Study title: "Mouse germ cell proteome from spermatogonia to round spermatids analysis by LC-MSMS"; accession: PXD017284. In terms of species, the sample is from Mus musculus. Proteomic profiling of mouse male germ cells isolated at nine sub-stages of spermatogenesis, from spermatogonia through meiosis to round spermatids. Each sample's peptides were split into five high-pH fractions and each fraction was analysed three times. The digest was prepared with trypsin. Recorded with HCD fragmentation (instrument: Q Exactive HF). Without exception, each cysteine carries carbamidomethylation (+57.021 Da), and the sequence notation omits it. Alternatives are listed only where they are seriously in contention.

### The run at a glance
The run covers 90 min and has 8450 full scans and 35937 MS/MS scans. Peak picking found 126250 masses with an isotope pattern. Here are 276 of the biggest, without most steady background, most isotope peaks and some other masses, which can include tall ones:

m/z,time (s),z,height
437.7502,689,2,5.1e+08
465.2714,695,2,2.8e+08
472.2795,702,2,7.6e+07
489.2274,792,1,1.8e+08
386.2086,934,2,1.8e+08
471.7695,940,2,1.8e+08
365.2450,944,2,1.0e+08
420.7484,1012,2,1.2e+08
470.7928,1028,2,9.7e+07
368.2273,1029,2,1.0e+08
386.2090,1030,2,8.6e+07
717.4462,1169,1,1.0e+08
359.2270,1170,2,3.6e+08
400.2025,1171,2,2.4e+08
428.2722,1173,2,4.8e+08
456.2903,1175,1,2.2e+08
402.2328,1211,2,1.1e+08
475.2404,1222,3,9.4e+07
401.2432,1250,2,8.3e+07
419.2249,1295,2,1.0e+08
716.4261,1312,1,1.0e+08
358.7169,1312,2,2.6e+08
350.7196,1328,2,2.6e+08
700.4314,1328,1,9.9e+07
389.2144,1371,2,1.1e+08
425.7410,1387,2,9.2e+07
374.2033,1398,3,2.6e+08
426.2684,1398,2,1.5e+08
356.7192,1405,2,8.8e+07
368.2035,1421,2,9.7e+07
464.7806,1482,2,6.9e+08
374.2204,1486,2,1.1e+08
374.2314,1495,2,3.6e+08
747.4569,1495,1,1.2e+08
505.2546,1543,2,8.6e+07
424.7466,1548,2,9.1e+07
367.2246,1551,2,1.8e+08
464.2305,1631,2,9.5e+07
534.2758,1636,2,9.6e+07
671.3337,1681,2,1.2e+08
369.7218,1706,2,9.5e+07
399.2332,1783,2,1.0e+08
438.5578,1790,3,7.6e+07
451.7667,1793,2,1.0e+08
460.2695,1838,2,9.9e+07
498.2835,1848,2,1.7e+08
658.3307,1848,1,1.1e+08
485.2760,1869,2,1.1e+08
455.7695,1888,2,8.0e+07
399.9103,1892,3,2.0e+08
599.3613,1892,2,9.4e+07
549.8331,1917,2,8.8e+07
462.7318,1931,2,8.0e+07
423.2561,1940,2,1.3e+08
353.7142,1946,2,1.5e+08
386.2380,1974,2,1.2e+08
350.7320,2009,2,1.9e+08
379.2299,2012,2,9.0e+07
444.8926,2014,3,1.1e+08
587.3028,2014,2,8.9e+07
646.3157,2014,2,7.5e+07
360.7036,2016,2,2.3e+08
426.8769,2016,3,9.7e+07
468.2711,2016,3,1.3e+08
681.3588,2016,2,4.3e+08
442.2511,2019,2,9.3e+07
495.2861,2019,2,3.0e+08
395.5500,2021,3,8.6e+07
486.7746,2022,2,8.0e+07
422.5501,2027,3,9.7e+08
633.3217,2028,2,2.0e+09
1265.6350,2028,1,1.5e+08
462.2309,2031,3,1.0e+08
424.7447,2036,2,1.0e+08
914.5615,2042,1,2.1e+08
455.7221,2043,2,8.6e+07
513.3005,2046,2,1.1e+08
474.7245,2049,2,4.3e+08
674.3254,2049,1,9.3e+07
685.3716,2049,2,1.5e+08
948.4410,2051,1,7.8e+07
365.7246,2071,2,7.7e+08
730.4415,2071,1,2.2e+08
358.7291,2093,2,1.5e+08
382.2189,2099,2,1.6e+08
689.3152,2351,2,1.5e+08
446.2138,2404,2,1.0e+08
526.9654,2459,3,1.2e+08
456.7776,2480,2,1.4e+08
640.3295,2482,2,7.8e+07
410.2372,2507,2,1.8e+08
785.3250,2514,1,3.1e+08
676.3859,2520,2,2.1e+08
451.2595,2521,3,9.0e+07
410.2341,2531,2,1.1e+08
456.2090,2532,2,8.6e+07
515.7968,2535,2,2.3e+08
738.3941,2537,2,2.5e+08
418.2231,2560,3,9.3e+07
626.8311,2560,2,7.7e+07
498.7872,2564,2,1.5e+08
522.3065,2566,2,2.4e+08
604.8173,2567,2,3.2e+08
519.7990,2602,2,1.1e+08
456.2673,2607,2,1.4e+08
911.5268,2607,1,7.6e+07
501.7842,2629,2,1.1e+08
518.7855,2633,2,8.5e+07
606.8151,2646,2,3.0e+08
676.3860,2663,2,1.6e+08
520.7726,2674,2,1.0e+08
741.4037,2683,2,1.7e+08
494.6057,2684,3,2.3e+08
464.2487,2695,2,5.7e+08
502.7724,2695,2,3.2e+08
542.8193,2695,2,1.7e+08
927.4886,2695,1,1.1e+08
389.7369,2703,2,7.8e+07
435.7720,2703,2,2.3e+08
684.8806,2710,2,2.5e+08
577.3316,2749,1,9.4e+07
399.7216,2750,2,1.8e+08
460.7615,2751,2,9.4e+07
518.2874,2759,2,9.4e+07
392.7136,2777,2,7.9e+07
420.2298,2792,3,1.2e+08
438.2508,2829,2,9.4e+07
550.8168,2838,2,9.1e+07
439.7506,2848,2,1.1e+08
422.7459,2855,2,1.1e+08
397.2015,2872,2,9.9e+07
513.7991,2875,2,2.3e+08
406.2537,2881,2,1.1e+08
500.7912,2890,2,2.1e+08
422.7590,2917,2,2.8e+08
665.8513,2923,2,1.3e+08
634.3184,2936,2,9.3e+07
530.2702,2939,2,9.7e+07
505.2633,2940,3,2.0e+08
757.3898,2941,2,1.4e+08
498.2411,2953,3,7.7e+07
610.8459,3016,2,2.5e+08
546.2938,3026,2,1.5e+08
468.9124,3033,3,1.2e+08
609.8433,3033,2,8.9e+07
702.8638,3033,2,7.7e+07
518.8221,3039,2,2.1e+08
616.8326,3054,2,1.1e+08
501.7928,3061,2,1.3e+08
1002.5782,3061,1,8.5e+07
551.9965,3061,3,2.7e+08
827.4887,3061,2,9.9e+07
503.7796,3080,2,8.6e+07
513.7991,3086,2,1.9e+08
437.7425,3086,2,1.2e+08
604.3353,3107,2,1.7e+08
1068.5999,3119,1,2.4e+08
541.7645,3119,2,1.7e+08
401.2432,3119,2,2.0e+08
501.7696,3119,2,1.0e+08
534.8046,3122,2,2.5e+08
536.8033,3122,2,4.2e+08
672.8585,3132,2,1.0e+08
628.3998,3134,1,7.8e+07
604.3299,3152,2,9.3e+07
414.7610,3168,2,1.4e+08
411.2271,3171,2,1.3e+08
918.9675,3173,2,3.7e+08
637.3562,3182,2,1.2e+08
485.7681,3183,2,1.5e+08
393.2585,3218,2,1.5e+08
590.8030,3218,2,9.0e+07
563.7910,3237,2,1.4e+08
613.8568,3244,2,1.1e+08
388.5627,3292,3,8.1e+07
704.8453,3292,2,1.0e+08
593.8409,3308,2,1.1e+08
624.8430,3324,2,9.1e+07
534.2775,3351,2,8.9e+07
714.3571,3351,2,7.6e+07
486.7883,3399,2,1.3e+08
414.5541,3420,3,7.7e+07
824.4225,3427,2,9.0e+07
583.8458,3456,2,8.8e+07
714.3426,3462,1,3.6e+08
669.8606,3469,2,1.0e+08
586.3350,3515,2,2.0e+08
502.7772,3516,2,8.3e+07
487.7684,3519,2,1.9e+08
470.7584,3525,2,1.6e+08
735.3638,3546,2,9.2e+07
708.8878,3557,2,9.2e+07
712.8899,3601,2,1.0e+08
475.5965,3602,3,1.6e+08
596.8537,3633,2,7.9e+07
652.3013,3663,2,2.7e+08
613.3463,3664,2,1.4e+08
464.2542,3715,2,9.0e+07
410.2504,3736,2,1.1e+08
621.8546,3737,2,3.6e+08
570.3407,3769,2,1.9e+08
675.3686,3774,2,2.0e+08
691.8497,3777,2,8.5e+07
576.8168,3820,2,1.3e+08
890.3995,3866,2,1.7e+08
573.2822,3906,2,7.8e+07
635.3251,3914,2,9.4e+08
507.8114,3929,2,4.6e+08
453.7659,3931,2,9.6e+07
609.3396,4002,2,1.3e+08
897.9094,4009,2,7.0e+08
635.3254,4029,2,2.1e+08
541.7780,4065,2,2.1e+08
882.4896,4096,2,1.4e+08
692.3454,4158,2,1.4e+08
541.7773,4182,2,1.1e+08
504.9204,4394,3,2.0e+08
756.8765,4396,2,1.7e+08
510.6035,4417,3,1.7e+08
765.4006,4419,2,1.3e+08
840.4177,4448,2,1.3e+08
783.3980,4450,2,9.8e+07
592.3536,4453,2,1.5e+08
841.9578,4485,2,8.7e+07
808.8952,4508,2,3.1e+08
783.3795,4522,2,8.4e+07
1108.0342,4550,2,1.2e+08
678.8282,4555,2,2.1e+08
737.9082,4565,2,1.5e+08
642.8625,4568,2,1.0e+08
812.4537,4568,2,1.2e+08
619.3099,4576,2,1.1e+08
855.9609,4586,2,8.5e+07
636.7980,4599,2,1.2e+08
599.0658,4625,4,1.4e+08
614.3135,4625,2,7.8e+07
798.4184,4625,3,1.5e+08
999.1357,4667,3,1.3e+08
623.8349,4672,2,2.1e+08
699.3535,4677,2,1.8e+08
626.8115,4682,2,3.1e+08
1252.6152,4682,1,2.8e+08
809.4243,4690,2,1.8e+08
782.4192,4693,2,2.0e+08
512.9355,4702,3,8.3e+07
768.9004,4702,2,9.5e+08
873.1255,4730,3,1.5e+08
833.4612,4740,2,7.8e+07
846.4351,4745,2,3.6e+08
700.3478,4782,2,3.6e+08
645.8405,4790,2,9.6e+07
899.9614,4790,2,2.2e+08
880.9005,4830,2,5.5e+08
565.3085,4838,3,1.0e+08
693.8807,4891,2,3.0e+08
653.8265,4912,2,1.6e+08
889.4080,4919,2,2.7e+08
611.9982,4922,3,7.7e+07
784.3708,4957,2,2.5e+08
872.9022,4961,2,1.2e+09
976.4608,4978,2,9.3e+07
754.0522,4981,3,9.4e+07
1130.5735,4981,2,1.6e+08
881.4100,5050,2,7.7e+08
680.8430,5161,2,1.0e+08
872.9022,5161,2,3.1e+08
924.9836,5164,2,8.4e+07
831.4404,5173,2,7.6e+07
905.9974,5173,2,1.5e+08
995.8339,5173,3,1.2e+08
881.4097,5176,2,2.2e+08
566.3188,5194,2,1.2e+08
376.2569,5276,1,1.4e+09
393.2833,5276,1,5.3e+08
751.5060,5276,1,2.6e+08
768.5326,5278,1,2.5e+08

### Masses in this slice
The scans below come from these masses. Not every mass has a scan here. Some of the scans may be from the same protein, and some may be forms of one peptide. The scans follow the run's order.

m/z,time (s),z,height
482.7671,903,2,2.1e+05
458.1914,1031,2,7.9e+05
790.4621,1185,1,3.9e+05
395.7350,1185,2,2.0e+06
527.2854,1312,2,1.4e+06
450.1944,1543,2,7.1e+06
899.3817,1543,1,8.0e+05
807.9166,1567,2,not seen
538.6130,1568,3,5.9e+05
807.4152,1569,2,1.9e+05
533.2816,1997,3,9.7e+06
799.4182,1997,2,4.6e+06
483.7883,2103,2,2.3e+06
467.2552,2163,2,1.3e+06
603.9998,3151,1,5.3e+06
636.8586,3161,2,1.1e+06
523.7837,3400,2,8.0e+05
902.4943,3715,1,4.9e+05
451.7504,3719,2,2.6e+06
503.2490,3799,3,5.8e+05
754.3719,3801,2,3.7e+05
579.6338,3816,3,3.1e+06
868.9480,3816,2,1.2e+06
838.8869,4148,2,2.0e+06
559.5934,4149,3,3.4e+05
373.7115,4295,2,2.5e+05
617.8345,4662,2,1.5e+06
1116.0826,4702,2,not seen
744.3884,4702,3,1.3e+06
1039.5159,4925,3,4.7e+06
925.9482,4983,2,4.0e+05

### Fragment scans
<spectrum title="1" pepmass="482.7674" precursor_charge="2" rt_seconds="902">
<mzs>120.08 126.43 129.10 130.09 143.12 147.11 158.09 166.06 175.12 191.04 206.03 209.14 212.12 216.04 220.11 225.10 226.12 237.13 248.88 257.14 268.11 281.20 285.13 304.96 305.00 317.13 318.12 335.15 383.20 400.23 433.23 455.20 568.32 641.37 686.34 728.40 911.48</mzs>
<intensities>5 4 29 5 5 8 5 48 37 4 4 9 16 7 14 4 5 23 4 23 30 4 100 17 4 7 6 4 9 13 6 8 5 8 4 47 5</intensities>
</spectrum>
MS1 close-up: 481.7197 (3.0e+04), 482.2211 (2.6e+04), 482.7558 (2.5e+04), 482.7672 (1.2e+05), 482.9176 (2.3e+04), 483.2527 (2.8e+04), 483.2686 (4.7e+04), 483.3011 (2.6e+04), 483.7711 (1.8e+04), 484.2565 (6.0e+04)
Call: VHSQIPQR [0.99]
Fragment annotation:
175.12	y1
400.23	y3
641.37	y5
728.40	y6
433.23	y7++
237.13	b2
158.09	y1-NH3
383.20	y3-NH3
209.14	a2

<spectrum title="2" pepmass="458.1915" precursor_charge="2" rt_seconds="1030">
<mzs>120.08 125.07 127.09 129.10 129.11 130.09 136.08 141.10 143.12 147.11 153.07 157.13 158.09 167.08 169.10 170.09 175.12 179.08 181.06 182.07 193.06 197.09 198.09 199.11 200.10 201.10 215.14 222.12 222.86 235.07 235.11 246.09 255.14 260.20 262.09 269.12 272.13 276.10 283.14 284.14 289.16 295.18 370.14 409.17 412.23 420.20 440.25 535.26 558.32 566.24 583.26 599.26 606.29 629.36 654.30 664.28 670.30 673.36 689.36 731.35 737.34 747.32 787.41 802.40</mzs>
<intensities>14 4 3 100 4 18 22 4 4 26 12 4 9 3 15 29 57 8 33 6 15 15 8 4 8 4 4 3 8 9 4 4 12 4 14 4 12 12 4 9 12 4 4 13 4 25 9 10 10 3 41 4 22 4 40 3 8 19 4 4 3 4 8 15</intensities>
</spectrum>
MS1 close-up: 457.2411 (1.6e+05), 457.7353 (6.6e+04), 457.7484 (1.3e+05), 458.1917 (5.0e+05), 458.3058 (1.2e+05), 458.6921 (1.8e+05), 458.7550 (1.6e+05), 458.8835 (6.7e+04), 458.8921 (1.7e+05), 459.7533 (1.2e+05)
Call: NM(ox)AYMNR [0.99]
Fragment annotation:
175.12	y1
289.16	y2
420.20	y3
583.26	y4
654.30	y5
262.09	b2
158.09	y1-NH3
272.13	y2-NH3
566.24	y4-NH3
737.34	y6-CH4SO
198.09	b2-CH4SO
269.12	b3-CH4SO
129.11	Imm-R
136.08	Imm-Y

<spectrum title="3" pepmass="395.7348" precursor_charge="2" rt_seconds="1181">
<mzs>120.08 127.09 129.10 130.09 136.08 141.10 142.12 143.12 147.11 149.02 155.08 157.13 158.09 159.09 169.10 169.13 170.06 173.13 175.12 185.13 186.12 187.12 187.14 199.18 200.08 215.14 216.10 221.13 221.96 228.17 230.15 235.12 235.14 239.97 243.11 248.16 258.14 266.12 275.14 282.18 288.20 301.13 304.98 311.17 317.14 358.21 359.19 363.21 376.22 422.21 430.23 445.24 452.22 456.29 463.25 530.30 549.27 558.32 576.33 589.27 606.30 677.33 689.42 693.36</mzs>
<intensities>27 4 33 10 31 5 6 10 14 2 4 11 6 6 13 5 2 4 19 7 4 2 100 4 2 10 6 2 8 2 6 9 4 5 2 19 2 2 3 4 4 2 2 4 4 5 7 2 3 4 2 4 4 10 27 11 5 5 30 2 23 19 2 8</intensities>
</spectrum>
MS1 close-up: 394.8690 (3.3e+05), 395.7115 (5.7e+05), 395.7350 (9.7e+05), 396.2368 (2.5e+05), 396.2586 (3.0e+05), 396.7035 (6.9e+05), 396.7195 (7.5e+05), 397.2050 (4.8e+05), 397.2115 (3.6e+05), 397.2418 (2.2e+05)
Call: TLISQTK [0.99]
Fragment annotation:
147.11	y1
248.16	y2
376.22	y3
463.25	y4
576.33	y5
689.42	y6
215.14	b2
129.10	y1-H2O
130.09	y1-NH3
230.15	y2-H2O
358.21	y3-H2O
359.19	y3-NH3
445.24	y4-H2O
558.32	y5-H2O
187.14	a2
216.10	int SQ
317.14	int SQT
430.23	int ISQT

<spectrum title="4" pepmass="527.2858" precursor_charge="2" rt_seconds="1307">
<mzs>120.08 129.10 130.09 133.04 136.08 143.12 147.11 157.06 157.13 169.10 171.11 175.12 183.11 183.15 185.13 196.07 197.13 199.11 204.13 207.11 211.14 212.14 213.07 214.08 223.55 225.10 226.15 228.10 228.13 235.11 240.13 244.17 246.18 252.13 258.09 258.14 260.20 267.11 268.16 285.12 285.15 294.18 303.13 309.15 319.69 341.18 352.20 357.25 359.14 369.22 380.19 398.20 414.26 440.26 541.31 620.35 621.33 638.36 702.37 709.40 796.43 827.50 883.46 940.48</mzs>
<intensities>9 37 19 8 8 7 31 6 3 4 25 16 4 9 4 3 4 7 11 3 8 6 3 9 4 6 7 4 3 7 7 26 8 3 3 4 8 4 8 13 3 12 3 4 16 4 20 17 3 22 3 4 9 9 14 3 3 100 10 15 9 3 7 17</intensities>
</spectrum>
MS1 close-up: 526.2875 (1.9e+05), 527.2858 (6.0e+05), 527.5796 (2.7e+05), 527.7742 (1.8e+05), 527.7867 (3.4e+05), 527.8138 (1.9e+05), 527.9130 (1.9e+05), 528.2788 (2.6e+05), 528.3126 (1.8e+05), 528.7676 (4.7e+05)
Call: LGSSAPTAPPR [0.99]
Fragment annotation:
175.12	y1
369.22	y3
440.26	y4
541.31	y5
638.36	y6
319.69	y6++
709.40	y7
796.43	y8
883.46	y9
940.48	y10
171.11	b2
258.14	b3
352.20	y3-NH3
620.35	y6-H2O
621.33	y6-NH3
240.13	b3-H2O
398.20	b5-H2O
143.12	a2
169.10	int AP
199.11	int PT
303.13	int GSSA
341.18	int APTA

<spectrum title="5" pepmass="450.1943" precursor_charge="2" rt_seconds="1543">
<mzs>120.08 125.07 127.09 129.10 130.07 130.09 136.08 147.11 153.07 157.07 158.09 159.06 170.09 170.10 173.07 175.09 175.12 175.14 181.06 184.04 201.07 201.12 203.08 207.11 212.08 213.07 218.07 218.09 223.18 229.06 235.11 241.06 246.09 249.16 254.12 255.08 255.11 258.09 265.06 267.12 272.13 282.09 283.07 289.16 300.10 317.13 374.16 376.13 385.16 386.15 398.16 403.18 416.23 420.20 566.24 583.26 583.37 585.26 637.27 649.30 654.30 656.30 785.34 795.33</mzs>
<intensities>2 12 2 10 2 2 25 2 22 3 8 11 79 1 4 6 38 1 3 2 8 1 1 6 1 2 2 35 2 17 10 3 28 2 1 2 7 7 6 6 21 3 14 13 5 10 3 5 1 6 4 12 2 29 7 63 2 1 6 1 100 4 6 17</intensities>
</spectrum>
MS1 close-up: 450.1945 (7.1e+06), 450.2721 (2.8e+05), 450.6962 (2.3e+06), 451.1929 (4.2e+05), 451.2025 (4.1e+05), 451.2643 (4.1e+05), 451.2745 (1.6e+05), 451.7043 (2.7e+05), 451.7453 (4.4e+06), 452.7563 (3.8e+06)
Relative to scan 2, this peptide measures about 15.99 Da lighter. Shared peaks include scan 2's y1, y2, y3, y4 and y5. Shifted by that mass: that scan's b2 to 246.09.
Call: NMAYMNR [0.99]
Fragment annotation:
175.12	y1
289.16	y2
420.20	y3
583.26	y4
654.30	y5
785.34	y6
246.09	b2
317.13	b3
158.09	y1-NH3
272.13	y2-NH3
403.18	y3-NH3
566.24	y4-NH3
637.27	y5-NH3
229.06	b2-NH3
300.10	b3-NH3
218.09	a2
175.09	int MA-CO
203.08	int MA
207.11	int AY-CO
235.11	int AY
136.08	Imm-Y

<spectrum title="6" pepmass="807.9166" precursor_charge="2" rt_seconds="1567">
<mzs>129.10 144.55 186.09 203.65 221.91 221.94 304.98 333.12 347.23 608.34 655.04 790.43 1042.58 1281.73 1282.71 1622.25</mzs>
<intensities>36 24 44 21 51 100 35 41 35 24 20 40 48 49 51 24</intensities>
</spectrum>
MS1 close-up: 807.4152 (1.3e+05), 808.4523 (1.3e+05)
Call: NAM(ox)PAAPSKDQVQLK with an M+1 precursor [0.60]
Fragment annotation:
1042.58	y9
1281.73	y12
186.09	b2
333.12	b3
129.10	y1-H2O

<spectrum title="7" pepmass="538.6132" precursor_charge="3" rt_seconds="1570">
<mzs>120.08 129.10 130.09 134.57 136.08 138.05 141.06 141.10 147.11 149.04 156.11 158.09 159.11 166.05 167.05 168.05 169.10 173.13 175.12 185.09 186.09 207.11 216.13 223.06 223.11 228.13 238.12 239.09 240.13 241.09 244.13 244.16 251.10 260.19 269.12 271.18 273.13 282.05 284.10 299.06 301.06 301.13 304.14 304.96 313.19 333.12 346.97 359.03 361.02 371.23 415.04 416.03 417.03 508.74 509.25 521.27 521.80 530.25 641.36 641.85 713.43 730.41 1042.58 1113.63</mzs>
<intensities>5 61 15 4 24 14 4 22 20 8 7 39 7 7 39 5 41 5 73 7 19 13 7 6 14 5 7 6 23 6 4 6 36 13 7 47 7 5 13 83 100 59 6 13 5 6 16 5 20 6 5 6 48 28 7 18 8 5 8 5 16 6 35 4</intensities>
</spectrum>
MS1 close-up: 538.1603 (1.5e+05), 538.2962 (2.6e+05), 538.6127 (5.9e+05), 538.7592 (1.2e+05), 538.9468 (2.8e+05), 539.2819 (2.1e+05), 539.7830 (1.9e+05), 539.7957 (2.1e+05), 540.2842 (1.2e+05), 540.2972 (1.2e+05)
Call: NAM(ox)PAAPSKDQVQLK [0.99]
Fragment annotation:
147.11	y1
260.19	y2
244.16	y4++
730.41	y6
1042.58	y9
521.80	y9++
1113.63	y10
641.36	y12++
186.09	b2
333.12	b3
129.10	y1-H2O
130.09	y1-NH3
371.23	y3-NH3
269.12	b3-CH4SO
158.09	a2

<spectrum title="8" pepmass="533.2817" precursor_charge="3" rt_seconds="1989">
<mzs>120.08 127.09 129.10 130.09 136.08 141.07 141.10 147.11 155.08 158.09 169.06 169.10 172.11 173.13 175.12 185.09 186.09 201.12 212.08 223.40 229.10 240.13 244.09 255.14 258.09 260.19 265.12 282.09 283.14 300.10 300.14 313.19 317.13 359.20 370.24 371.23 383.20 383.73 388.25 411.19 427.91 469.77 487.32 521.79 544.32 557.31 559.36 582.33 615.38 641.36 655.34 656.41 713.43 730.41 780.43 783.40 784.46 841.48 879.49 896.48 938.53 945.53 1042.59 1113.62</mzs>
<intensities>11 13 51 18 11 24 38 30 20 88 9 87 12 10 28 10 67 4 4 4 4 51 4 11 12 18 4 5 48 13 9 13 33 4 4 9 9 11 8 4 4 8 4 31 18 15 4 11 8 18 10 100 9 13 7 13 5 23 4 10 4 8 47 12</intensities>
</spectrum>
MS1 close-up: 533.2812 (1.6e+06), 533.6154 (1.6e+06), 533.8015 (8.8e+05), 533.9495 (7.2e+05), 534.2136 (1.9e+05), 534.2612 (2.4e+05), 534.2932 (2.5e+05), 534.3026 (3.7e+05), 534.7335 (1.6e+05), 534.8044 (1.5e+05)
Relative to scan 7, this peptide measures about 15.99 Da lighter. Shared peaks include scan 7's b2, y1, y2, y9, y9++, y10 and y12++. Shifted by that mass: scan 7's b3 to 317.13.
Call: NAMPAAPSKDQVQLK [0.99]
Fragment annotation:
147.11	y1
260.19	y2
388.25	y3
487.32	y4
615.38	y5
945.53	y8
1042.59	y9
521.79	y9++
1113.62	y10
557.31	y10++
641.36	y12++
427.91	y12+++
186.09	b2
317.13	b3
129.10	y1-H2O
130.09	y1-NH3
370.24	y3-H2O
371.23	y3-NH3
169.06	b2-NH3
300.10	b3-NH3
158.09	a2
240.13	int PAA
300.14	int AMP
313.19	int PSK
655.34	int PSKDQV
Another precursor seems to contribute: GAPGQPGTILR [z=2] - y1 175.12, b4 283.14, y5 559.36, y6 656.41, y7 784.46, y8 841.48, y9 938.53

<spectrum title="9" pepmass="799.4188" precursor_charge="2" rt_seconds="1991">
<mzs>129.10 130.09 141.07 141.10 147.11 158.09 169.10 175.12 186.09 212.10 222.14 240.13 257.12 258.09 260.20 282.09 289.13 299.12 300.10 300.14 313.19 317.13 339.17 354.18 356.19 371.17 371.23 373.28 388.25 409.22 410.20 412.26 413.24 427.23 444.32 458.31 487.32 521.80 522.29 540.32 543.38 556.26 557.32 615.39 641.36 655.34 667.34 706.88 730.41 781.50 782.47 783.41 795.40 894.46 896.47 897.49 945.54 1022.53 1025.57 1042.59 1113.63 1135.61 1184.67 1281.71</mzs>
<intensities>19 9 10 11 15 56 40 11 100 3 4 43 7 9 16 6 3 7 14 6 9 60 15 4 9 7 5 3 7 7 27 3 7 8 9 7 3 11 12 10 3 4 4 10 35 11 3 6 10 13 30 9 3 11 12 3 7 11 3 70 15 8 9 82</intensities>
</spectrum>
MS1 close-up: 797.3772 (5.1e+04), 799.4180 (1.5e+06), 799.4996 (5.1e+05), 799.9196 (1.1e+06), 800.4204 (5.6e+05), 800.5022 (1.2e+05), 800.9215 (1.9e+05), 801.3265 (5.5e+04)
Same neutral mass as scan 8, at another charge and at about the same time. Shared peaks include scan 8's y4, y5, y8, y9, y9++, y10, y10++ and y12++.
Call: NAMPAAPSKDQVQLK [0.99]
Fragment annotation:
147.11	y1
260.20	y2
388.25	y3
487.32	y4
615.39	y5
730.41	y6
945.54	y8
1042.59	y9
521.80	y9++
1113.63	y10
557.32	y10++
1184.67	y11
1281.71	y12
641.36	y12++
706.88	y13++
186.09	b2
317.13	b3
556.26	b6
129.10	y1-H2O
130.09	y1-NH3
371.23	y3-NH3
1025.57	y9-NH3
299.12	b3-H2O
300.10	b3-NH3
158.09	a2
289.13	a3
141.10	int PA-CO
169.10	int PA
240.13	int PAA
300.14	int AMP
313.19	int PSK
356.19	int QVQ
371.17	int AMPA
655.34	int PSKDQV

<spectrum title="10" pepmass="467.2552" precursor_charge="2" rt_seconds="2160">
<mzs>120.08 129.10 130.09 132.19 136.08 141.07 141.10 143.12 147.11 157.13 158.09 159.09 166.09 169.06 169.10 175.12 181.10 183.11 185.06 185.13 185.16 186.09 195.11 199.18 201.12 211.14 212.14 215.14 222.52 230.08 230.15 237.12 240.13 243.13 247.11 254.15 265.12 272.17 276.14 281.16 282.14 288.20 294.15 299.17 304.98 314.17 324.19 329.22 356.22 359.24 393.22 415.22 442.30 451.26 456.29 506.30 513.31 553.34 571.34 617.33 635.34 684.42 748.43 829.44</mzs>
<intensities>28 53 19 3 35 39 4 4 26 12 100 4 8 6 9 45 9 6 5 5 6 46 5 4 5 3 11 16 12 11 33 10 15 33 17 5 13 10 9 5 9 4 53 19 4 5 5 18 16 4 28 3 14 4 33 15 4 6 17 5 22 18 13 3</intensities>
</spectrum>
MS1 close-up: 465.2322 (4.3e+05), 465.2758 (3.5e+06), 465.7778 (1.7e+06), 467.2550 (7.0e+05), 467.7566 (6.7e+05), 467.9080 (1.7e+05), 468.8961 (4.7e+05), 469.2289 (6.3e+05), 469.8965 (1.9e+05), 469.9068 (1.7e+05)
Call: NALEIVM(ox)K [0.99]
Fragment annotation:
147.11	y1
294.15	y2
393.22	y3
506.30	y4
635.34	y5
748.43	y6
186.09	b2
299.17	b3
129.10	y1-H2O
130.09	y1-NH3
230.15	y2-CH4SO
276.14	y2-H2O
329.22	y3-CH4SO
442.30	y4-CH4SO
571.34	y5-CH4SO
617.33	y5-H2O
684.42	y6-CH4SO
169.06	b2-NH3
281.16	b3-H2O
282.14	b3-NH3
158.09	a2
314.17	int ALE
356.22	int LEI
159.09	a2 isotope

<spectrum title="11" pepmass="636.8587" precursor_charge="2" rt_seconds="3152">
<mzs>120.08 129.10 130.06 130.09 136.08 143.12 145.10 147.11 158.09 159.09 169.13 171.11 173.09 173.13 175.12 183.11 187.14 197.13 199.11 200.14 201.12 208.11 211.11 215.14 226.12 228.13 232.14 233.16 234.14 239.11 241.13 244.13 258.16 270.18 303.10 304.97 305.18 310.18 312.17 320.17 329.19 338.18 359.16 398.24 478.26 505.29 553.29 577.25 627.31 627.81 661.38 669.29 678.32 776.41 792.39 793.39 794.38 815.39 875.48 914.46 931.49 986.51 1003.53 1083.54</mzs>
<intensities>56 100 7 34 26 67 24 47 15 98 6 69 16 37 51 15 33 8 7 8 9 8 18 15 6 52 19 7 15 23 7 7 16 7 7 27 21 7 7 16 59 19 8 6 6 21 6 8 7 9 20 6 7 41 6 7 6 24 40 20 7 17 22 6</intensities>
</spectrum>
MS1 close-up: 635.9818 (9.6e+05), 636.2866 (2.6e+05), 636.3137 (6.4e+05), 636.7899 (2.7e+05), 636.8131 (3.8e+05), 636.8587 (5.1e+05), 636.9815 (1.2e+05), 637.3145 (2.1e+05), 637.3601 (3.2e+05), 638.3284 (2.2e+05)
Call: AVVQVDGVSLSAK [0.99]
Fragment annotation:
147.11	y1
305.18	y3
505.29	y5
661.38	y7
776.41	y8
875.48	y9
1003.53	y10
171.11	b2
270.18	b3
398.24	b4
129.10	y1-H2O
130.09	y1-NH3
200.14	y2-H2O
201.12	y2-NH3
986.51	y10-NH3
143.12	a2
226.12	int GVS-H2O
244.13	int GVS

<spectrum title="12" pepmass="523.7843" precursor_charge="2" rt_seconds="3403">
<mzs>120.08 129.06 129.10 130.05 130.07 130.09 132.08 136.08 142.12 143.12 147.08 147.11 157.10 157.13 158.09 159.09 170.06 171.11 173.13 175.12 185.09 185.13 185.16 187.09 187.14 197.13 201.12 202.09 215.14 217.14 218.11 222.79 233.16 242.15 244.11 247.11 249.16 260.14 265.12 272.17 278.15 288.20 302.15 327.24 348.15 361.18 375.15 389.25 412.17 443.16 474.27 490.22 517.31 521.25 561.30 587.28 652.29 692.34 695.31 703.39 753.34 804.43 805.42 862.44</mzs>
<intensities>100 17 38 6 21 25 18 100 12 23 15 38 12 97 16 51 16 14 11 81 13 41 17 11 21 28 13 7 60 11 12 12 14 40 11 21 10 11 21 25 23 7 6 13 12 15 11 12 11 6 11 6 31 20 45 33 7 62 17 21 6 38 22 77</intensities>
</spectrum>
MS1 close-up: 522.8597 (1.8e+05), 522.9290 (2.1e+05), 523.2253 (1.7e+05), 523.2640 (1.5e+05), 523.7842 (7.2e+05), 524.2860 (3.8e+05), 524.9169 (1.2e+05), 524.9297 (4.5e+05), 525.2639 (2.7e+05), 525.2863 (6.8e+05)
Call: ALGLMSAVER [0.99]
Fragment annotation:
175.12	y1
474.27	y4
561.30	y5
692.34	y6
805.42	y7
862.44	y8
185.13	b2
242.15	b3
158.09	y1-NH3
157.13	a2
302.15	int GLM

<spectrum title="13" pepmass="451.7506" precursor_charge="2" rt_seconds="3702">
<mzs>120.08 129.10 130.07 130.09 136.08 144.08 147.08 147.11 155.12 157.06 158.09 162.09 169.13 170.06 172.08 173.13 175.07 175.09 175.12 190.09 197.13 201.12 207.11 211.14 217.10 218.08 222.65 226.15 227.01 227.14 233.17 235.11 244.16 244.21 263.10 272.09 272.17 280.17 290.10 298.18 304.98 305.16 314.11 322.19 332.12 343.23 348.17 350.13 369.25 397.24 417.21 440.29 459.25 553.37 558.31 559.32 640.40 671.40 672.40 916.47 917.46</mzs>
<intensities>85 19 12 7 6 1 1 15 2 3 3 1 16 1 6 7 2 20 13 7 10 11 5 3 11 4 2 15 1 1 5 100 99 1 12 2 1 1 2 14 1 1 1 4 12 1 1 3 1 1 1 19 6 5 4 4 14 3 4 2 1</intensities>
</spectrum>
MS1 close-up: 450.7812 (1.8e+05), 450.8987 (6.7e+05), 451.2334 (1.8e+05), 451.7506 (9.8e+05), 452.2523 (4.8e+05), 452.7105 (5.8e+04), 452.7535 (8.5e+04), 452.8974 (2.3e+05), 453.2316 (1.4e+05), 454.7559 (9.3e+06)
Call: DFSLPVPK [0.99]
Fragment annotation:
147.11	y1
244.16	y2
343.23	y3
440.29	y4
553.37	y5
640.40	y6
263.10	b2
350.13	b3
129.10	y1-H2O
130.09	y1-NH3
226.15	y2-H2O
227.14	y2-NH3
332.12	b3-H2O
235.11	a2
169.13	int PV-CO
173.13	int SL-CO
197.13	int PV
201.12	int SL
211.14	int LP
280.17	int SLP-H2O
298.18	int SLP
397.24	int SLPV
120.08	Imm-F

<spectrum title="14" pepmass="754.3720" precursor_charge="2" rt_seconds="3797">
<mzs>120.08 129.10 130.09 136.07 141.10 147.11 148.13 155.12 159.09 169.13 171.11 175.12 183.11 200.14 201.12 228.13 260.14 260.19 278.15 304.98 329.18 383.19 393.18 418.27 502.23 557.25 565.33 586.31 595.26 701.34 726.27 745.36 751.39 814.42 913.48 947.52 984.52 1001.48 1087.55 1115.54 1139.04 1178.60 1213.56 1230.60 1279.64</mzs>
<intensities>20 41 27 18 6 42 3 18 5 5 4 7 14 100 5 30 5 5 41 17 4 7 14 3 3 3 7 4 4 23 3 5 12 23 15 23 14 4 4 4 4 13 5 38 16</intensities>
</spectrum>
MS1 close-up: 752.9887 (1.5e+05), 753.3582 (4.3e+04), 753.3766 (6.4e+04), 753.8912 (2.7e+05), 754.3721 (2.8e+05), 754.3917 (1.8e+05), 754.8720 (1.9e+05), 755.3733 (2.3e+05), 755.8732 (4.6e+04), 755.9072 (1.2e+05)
Call: RGVGAMEIVAMDMK [0.99]
Fragment annotation:
147.11	y1
278.15	y2
393.18	y3
595.26	y5
701.34	b7
814.42	b8
913.48	b9
984.52	b10
1115.54	b11
1230.60	b12
129.10	y1-H2O
130.09	y1-NH3
260.14	y2-H2O
1213.56	b12-NH3
745.36	prec-H2O++
228.13	int VGA

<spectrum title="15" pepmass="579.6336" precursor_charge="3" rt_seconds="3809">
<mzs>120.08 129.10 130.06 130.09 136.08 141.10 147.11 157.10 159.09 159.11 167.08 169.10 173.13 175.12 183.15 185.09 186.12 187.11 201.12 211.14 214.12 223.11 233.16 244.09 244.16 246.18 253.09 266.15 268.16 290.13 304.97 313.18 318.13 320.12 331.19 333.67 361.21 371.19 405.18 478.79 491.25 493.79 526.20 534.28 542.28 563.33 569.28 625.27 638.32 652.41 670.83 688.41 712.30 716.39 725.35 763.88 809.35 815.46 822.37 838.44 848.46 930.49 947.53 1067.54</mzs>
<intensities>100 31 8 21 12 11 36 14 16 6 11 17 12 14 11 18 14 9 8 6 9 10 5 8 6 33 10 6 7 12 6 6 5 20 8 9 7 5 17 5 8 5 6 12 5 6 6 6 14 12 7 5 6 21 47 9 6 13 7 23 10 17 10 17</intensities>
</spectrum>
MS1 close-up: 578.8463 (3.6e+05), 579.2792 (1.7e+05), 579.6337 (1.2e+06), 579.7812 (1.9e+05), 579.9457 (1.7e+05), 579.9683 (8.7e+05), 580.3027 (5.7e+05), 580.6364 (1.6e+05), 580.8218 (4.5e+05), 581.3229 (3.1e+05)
Call: IPSVSWHDVGGLQDVK [0.99]
Fragment annotation:
147.11	y1
246.18	y2
361.21	y3
716.39	y7
815.46	y8
930.49	y9
1067.54	y10
534.28	y10++
670.83	y12++
763.88	y14++
211.14	b2
129.10	y1-H2O
130.09	y1-NH3
183.15	a2
214.12	int VGG
371.19	int PSVS
526.20	int SWHD
159.09	Imm-W
Another precursor seems to contribute: DGFLSFQTSR [z=2] - y1 175.12, b3 320.12, y4 491.25, y5 638.32, y6 725.35, y7 838.44

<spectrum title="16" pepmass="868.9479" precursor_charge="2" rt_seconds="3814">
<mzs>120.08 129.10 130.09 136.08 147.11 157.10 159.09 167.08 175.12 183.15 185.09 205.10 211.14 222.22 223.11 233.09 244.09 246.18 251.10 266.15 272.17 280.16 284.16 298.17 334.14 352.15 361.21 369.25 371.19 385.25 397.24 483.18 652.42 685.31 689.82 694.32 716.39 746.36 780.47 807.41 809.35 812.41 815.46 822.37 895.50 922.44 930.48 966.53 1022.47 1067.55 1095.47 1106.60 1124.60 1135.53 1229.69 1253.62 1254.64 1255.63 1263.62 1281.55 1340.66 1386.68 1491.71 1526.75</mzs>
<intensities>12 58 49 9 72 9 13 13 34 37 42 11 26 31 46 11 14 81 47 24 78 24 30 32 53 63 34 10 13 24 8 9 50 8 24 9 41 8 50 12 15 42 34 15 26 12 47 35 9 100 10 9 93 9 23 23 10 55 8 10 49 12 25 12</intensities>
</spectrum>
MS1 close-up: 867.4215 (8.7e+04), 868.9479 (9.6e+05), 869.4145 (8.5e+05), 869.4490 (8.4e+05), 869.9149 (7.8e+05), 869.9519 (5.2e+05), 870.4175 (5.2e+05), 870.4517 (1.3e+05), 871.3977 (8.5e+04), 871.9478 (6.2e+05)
The same neutral mass as scan 15, in a different charge state and at about the same time. Recurring here: that scan's b2, y1, y2, y3, y7, y8, y9 and y10.
Call: IPSVSWHDVGGLQDVK [0.99]
Fragment annotation:
147.11	y1
246.18	y2
361.21	y3
716.39	y7
815.46	y8
930.48	y9
1067.55	y10
1253.62	y11
1340.66	y12
1526.75	y14
812.41	y15++
211.14	b2
298.17	b3
397.24	b4
807.41	b7
922.44	b8
1491.71	b14
746.36	b14++
129.10	y1-H2O
130.09	y1-NH3
280.16	b3-H2O
183.15	a2
369.25	a4
157.10	int VG
167.08	int PS-H2O
185.09	int PS
244.09	int QD
266.15	int PSV-H2O
284.16	int PSV
371.19	int PSVS
694.32	int PSVSWH
159.09	Imm-W
Another precursor seems to contribute: SYTMMGTADQPGLIPR [z=2] - y1 175.12, b2 251.10, y2 272.17, b3 352.15, y3 385.25, y6 652.42, y7 780.47, y9 966.53, y11 1124.60, y12 1255.63, y13 1386.68

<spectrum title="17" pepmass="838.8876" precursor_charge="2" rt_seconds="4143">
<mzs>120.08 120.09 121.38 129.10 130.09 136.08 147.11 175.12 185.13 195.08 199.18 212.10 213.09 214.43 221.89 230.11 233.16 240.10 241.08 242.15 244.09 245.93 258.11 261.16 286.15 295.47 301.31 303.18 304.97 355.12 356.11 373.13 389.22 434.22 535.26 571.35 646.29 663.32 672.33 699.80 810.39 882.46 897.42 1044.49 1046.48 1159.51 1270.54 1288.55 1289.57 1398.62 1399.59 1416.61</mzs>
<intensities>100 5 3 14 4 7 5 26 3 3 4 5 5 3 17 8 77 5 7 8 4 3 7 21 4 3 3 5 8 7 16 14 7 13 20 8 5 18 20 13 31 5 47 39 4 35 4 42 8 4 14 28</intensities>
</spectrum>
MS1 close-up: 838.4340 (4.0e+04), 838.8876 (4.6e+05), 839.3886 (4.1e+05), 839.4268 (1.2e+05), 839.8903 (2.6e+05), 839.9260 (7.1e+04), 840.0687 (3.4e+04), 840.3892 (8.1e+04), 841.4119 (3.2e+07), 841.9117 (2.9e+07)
Call: FIQEDFSFQTMQR [0.99]
Fragment annotation:
175.12	y1
303.18	y2
434.22	y3
535.26	y4
663.32	y5
810.39	y6
897.42	y7
1044.49	y8
1159.51	y9
1288.55	y10
1416.61	y11
261.16	b2
389.22	b3
286.15	y2-NH3
646.29	y5-NH3
1270.54	y10-H2O
1399.59	y11-NH3
699.80	y11-H2O++
233.16	a2
212.10	int QT-H2O
230.11	int QT
240.10	int QE-H2O
242.15	int IQ
258.11	int QE
355.12	int QED-H2O
373.13	int QED
120.08	Imm-F

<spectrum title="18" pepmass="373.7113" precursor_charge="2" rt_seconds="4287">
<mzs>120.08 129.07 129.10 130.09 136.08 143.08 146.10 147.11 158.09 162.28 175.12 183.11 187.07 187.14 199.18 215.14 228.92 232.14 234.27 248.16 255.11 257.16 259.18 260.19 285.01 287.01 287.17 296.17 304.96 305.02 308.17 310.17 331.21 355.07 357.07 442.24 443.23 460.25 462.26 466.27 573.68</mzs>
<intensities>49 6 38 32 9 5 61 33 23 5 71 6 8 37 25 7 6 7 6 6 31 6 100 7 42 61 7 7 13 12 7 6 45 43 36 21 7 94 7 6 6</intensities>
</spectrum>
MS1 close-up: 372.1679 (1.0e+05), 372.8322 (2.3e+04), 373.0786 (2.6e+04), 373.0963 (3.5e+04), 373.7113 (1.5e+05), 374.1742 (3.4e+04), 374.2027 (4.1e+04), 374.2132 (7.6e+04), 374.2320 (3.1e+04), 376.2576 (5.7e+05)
Call: KASEVGR [0.95]
Fragment annotation:
175.12	y1
232.14	y2
331.21	y3
460.25	y4
158.09	y1-NH3
442.24	y4-H2O
443.23	y4-NH3
183.11	b2-NH3
259.18	a3

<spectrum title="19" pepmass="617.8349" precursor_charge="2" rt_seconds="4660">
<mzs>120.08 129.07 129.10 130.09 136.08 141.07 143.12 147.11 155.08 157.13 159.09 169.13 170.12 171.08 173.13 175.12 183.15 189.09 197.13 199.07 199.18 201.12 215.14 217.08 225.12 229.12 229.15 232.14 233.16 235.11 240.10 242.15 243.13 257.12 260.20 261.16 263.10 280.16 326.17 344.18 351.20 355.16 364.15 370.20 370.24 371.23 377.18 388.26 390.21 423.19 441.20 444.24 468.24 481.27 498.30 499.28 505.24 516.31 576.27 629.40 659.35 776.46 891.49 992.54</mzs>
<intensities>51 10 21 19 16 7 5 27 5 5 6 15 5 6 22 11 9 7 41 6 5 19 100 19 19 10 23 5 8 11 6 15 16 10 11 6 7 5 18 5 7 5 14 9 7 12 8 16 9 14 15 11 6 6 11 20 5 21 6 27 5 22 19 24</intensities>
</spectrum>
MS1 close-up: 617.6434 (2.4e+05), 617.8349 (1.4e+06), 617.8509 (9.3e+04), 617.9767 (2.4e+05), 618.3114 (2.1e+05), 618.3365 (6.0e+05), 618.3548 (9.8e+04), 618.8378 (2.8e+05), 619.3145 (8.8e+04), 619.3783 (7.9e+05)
Call: ELTDFLQQLK [0.99]
Fragment annotation:
147.11	y1
260.20	y2
388.26	y3
516.31	y4
629.40	y5
776.46	y6
891.49	y7
992.54	y8
243.13	b2
344.18	b3
129.10	y1-H2O
130.09	y1-NH3
370.24	y3-H2O
371.23	y3-NH3
498.30	y4-H2O
499.28	y4-NH3
225.12	b2-H2O
326.17	b3-H2O
441.20	b4-H2O
215.14	a2
189.09	int TD-CO
199.07	int TD-H2O
217.08	int TD
233.16	int FL-CO
235.11	int DF-CO
242.15	int LQ
257.12	int QQ
261.16	int FL
263.10	int DF
364.15	int TDF
120.08	Imm-F

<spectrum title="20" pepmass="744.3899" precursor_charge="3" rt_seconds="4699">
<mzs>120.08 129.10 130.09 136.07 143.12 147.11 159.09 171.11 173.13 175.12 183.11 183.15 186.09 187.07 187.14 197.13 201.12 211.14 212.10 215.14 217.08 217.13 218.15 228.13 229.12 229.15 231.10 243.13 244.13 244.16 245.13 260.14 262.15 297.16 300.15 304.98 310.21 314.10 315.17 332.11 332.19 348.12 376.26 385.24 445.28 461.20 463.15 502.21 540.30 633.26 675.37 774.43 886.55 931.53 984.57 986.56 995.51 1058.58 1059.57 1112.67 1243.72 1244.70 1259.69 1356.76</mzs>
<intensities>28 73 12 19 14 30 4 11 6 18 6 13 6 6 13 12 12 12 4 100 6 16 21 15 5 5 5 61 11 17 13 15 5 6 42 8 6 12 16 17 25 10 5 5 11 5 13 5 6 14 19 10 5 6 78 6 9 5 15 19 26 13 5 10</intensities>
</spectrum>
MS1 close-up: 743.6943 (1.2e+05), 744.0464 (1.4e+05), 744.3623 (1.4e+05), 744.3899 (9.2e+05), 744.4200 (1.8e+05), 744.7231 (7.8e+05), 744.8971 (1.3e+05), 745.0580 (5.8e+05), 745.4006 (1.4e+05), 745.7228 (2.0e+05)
Call: IEGLDSEMIMKPLVTEINAK [0.99]
Fragment annotation:
147.11	y1
218.15	y2
332.19	y3
445.28	y4
675.37	y6
774.43	y7
984.57	y9
1112.67	y10
243.13	b2
300.15	b3
129.10	y1-H2O
130.09	y1-NH3
201.12	y2-NH3
315.17	y3-NH3
215.14	a2
143.12	int GL-CO
171.11	int GL
183.15	int PL-CO
186.09	int NA
187.07	int EG
211.14	int PL
217.08	int SE
217.13	int MI-CO
228.13	int IN
229.12	int LD
231.10	int TE
245.13	int MI
260.14	int MK
310.21	int PLV
314.10	int DSE-H2O
332.11	int DSE
348.12	int SEM
461.20	int SEMI
463.15	int DSEM
540.30	int PLVTE

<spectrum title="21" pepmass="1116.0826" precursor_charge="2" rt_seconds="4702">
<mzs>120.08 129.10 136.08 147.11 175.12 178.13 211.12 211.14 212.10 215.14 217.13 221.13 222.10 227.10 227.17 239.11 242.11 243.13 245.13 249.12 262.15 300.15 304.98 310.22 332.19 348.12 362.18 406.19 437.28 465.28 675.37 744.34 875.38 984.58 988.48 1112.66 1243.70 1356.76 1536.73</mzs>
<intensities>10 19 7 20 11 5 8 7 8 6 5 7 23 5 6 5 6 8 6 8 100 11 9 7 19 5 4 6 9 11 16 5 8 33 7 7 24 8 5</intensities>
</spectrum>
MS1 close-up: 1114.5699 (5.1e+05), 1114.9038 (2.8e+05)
Same neutral mass as scan 20, in a different charge state and at about the same time. Recurring here: that scan's b2, b3, y1, y3, y6, y9 and y10.
Call: IEGLDSEMIMKPLVTEINAK [0.99]
Fragment annotation:
147.11	y1
332.19	y3
675.37	y6
984.58	y9
1112.66	y10
1243.70	y11
243.13	b2
300.15	b3
744.34	b7
875.38	b8
988.48	b9
129.10	y1-H2O
215.14	a2
348.12	int SEM

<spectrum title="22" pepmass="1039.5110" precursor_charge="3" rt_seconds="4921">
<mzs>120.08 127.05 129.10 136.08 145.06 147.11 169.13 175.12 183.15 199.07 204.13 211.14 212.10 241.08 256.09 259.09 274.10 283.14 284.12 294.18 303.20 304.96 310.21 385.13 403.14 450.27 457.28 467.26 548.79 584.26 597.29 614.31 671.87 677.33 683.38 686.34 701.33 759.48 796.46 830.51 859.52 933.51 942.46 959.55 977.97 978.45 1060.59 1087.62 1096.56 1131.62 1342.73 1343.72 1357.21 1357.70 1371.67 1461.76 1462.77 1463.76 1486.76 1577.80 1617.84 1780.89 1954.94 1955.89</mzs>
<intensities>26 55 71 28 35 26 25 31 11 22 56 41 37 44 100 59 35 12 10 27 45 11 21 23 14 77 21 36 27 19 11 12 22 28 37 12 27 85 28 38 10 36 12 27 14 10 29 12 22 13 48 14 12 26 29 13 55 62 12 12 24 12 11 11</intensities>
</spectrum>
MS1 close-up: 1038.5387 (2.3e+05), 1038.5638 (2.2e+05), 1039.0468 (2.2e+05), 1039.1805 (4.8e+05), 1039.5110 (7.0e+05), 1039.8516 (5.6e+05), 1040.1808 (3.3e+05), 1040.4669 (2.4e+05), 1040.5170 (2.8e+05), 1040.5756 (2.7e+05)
Call: GSEEPPVFLEIHYMGSPNATEAPLVFVGK with an M+1 precursor [0.40]
Fragment annotation:
147.11	y1
204.13	y2
303.20	y3
450.27	y4
759.48	y7
830.51	y8
959.55	y9
1060.59	y10
1342.73	y13
671.87	y13++
1617.84	y16
1780.89	y17
1357.21	y25++
145.06	b2
274.10	b3
403.14	b4
129.10	y1-H2O
127.05	b2-H2O
256.09	b3-H2O
385.13	b4-H2O
183.15	int PL-CO
211.14	int PL
212.10	int PN
241.08	int EE-H2O
259.09	int EE
283.14	int PNA
294.18	int PPV
310.21	int PLV
457.28	int PVFL
683.38	int PPVFLE
120.08	Imm-F
136.08	Imm-Y

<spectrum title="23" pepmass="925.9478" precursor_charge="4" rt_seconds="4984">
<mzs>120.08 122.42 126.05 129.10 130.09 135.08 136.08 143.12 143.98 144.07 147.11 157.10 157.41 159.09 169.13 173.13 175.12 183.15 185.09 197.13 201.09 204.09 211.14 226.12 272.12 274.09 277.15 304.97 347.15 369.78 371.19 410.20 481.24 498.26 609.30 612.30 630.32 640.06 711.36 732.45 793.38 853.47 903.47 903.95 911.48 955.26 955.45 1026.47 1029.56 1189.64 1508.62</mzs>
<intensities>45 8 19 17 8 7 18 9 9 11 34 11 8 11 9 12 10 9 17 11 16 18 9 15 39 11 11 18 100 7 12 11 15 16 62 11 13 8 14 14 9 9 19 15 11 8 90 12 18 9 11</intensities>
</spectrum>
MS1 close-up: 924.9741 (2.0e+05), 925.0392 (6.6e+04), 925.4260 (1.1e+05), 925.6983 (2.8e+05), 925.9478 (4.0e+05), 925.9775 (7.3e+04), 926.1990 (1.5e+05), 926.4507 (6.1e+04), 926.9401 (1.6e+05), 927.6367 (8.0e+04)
Call: AEAVATSVLTQMADQSTEPALSQIVMAPPSQAQPSGS with an M+2 precursor [0.50]
Fragment annotation:
347.15	y4
955.45	y10
1026.47	y11
201.09	b2
272.12	b3
371.19	b4
630.32	b7
612.30	b7-H2O
711.36	b8-H2O
410.20	int PPSQ
481.24	int PPSQA
609.30	int PPSQAQ

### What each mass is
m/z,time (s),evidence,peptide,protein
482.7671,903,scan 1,VHSQIPQR,Dennd4b
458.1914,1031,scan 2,NM(ox)AYMNR,Sbno1
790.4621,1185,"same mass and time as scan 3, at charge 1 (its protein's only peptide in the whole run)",TLISQTK,Map3k4 (rests on one peptide)
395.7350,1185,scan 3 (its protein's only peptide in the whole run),TLISQTK,Map3k4 (rests on one peptide)
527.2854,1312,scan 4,LGSSAPTAPPR,Pigo
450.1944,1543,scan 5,NMAYMNR,Sbno1
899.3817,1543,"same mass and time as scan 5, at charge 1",NMAYMNR,Sbno1
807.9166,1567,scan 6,NAM(ox)PAAPSKDQVQLK with an M+1 precursor (uncertain),"Sbno1, if the peptide is right"
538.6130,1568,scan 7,NAM(ox)PAAPSKDQVQLK,Sbno1
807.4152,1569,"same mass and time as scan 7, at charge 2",NAM(ox)PAAPSKDQVQLK,Sbno1
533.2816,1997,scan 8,NAMPAAPSKDQVQLK,Sbno1
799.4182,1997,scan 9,NAMPAAPSKDQVQLK,Sbno1
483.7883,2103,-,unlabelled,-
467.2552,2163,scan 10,NALEIVM(ox)K,Sbno1
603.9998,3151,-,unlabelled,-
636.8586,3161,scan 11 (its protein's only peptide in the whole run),AVVQVDGVSLSAK,Taf7l2 (rests on one peptide)
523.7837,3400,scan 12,ALGLMSAVER,Dennd4b
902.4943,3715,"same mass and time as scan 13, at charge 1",DFSLPVPK,Setd1a
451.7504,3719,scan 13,DFSLPVPK,Setd1a
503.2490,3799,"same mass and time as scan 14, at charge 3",RGVGAMEIVAMDMK,Sbno1 (or a close relative)
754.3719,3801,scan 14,RGVGAMEIVAMDMK,Sbno1 (or a close relative)
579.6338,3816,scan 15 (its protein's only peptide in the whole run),IPSVSWHDVGGLQDVK,Pex6 (rests on one peptide)
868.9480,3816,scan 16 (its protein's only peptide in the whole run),IPSVSWHDVGGLQDVK,Pex6 (rests on one peptide)
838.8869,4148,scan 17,FIQEDFSFQTMQR,Dzip3
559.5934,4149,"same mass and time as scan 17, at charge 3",FIQEDFSFQTMQR,Dzip3
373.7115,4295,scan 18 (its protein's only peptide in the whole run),KASEVGR,Alk (rests on one peptide)
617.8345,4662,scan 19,ELTDFLQQLK,Dzip3
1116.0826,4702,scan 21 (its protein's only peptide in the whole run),IEGLDSEMIMKPLVTEINAK,Vps13a (rests on one peptide)
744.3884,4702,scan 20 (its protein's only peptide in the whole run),IEGLDSEMIMKPLVTEINAK,Vps13a (rests on one peptide)
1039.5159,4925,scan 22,GSEEPPVFLEIHYMGSPNATEAPLVFVGK with an M+1 precursor (only a guess),"Lap3, if the peptide is right"
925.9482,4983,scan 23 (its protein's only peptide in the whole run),AEAVATSVLTQMADQSTEPALSQIVMAPPSQAQPSGS with an M+2 precursor (uncertain),"Atf2, if the peptide is right (rests on one peptide)"

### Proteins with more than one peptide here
- Scans 1 and 12: 2 peptides of DENN domain-containing protein 4B (Dennd4b, Q3U1Y4). These scans cover residues 294-303 and 1373-1380 of its 1499 residues.
- Scans 2, 5, 7, 8, 9, 10 and 14: 4 peptides of Protein strawberry notch homolog 1 (Sbno1, Q689Z5). These scans cover residues 139-153, 482-488, 511-524 and 1041-1048 of its 1390 residues. 1 of the peptides could also come from a close relative. Scan 6 may belong here too.
- Scans 17 and 19: 2 peptides of E3 ubiquitin-protein ligase DZIP3 (Dzip3, Q7TPV2). These scans cover residues 76-88 and 1054-1063 of its 1204 residues.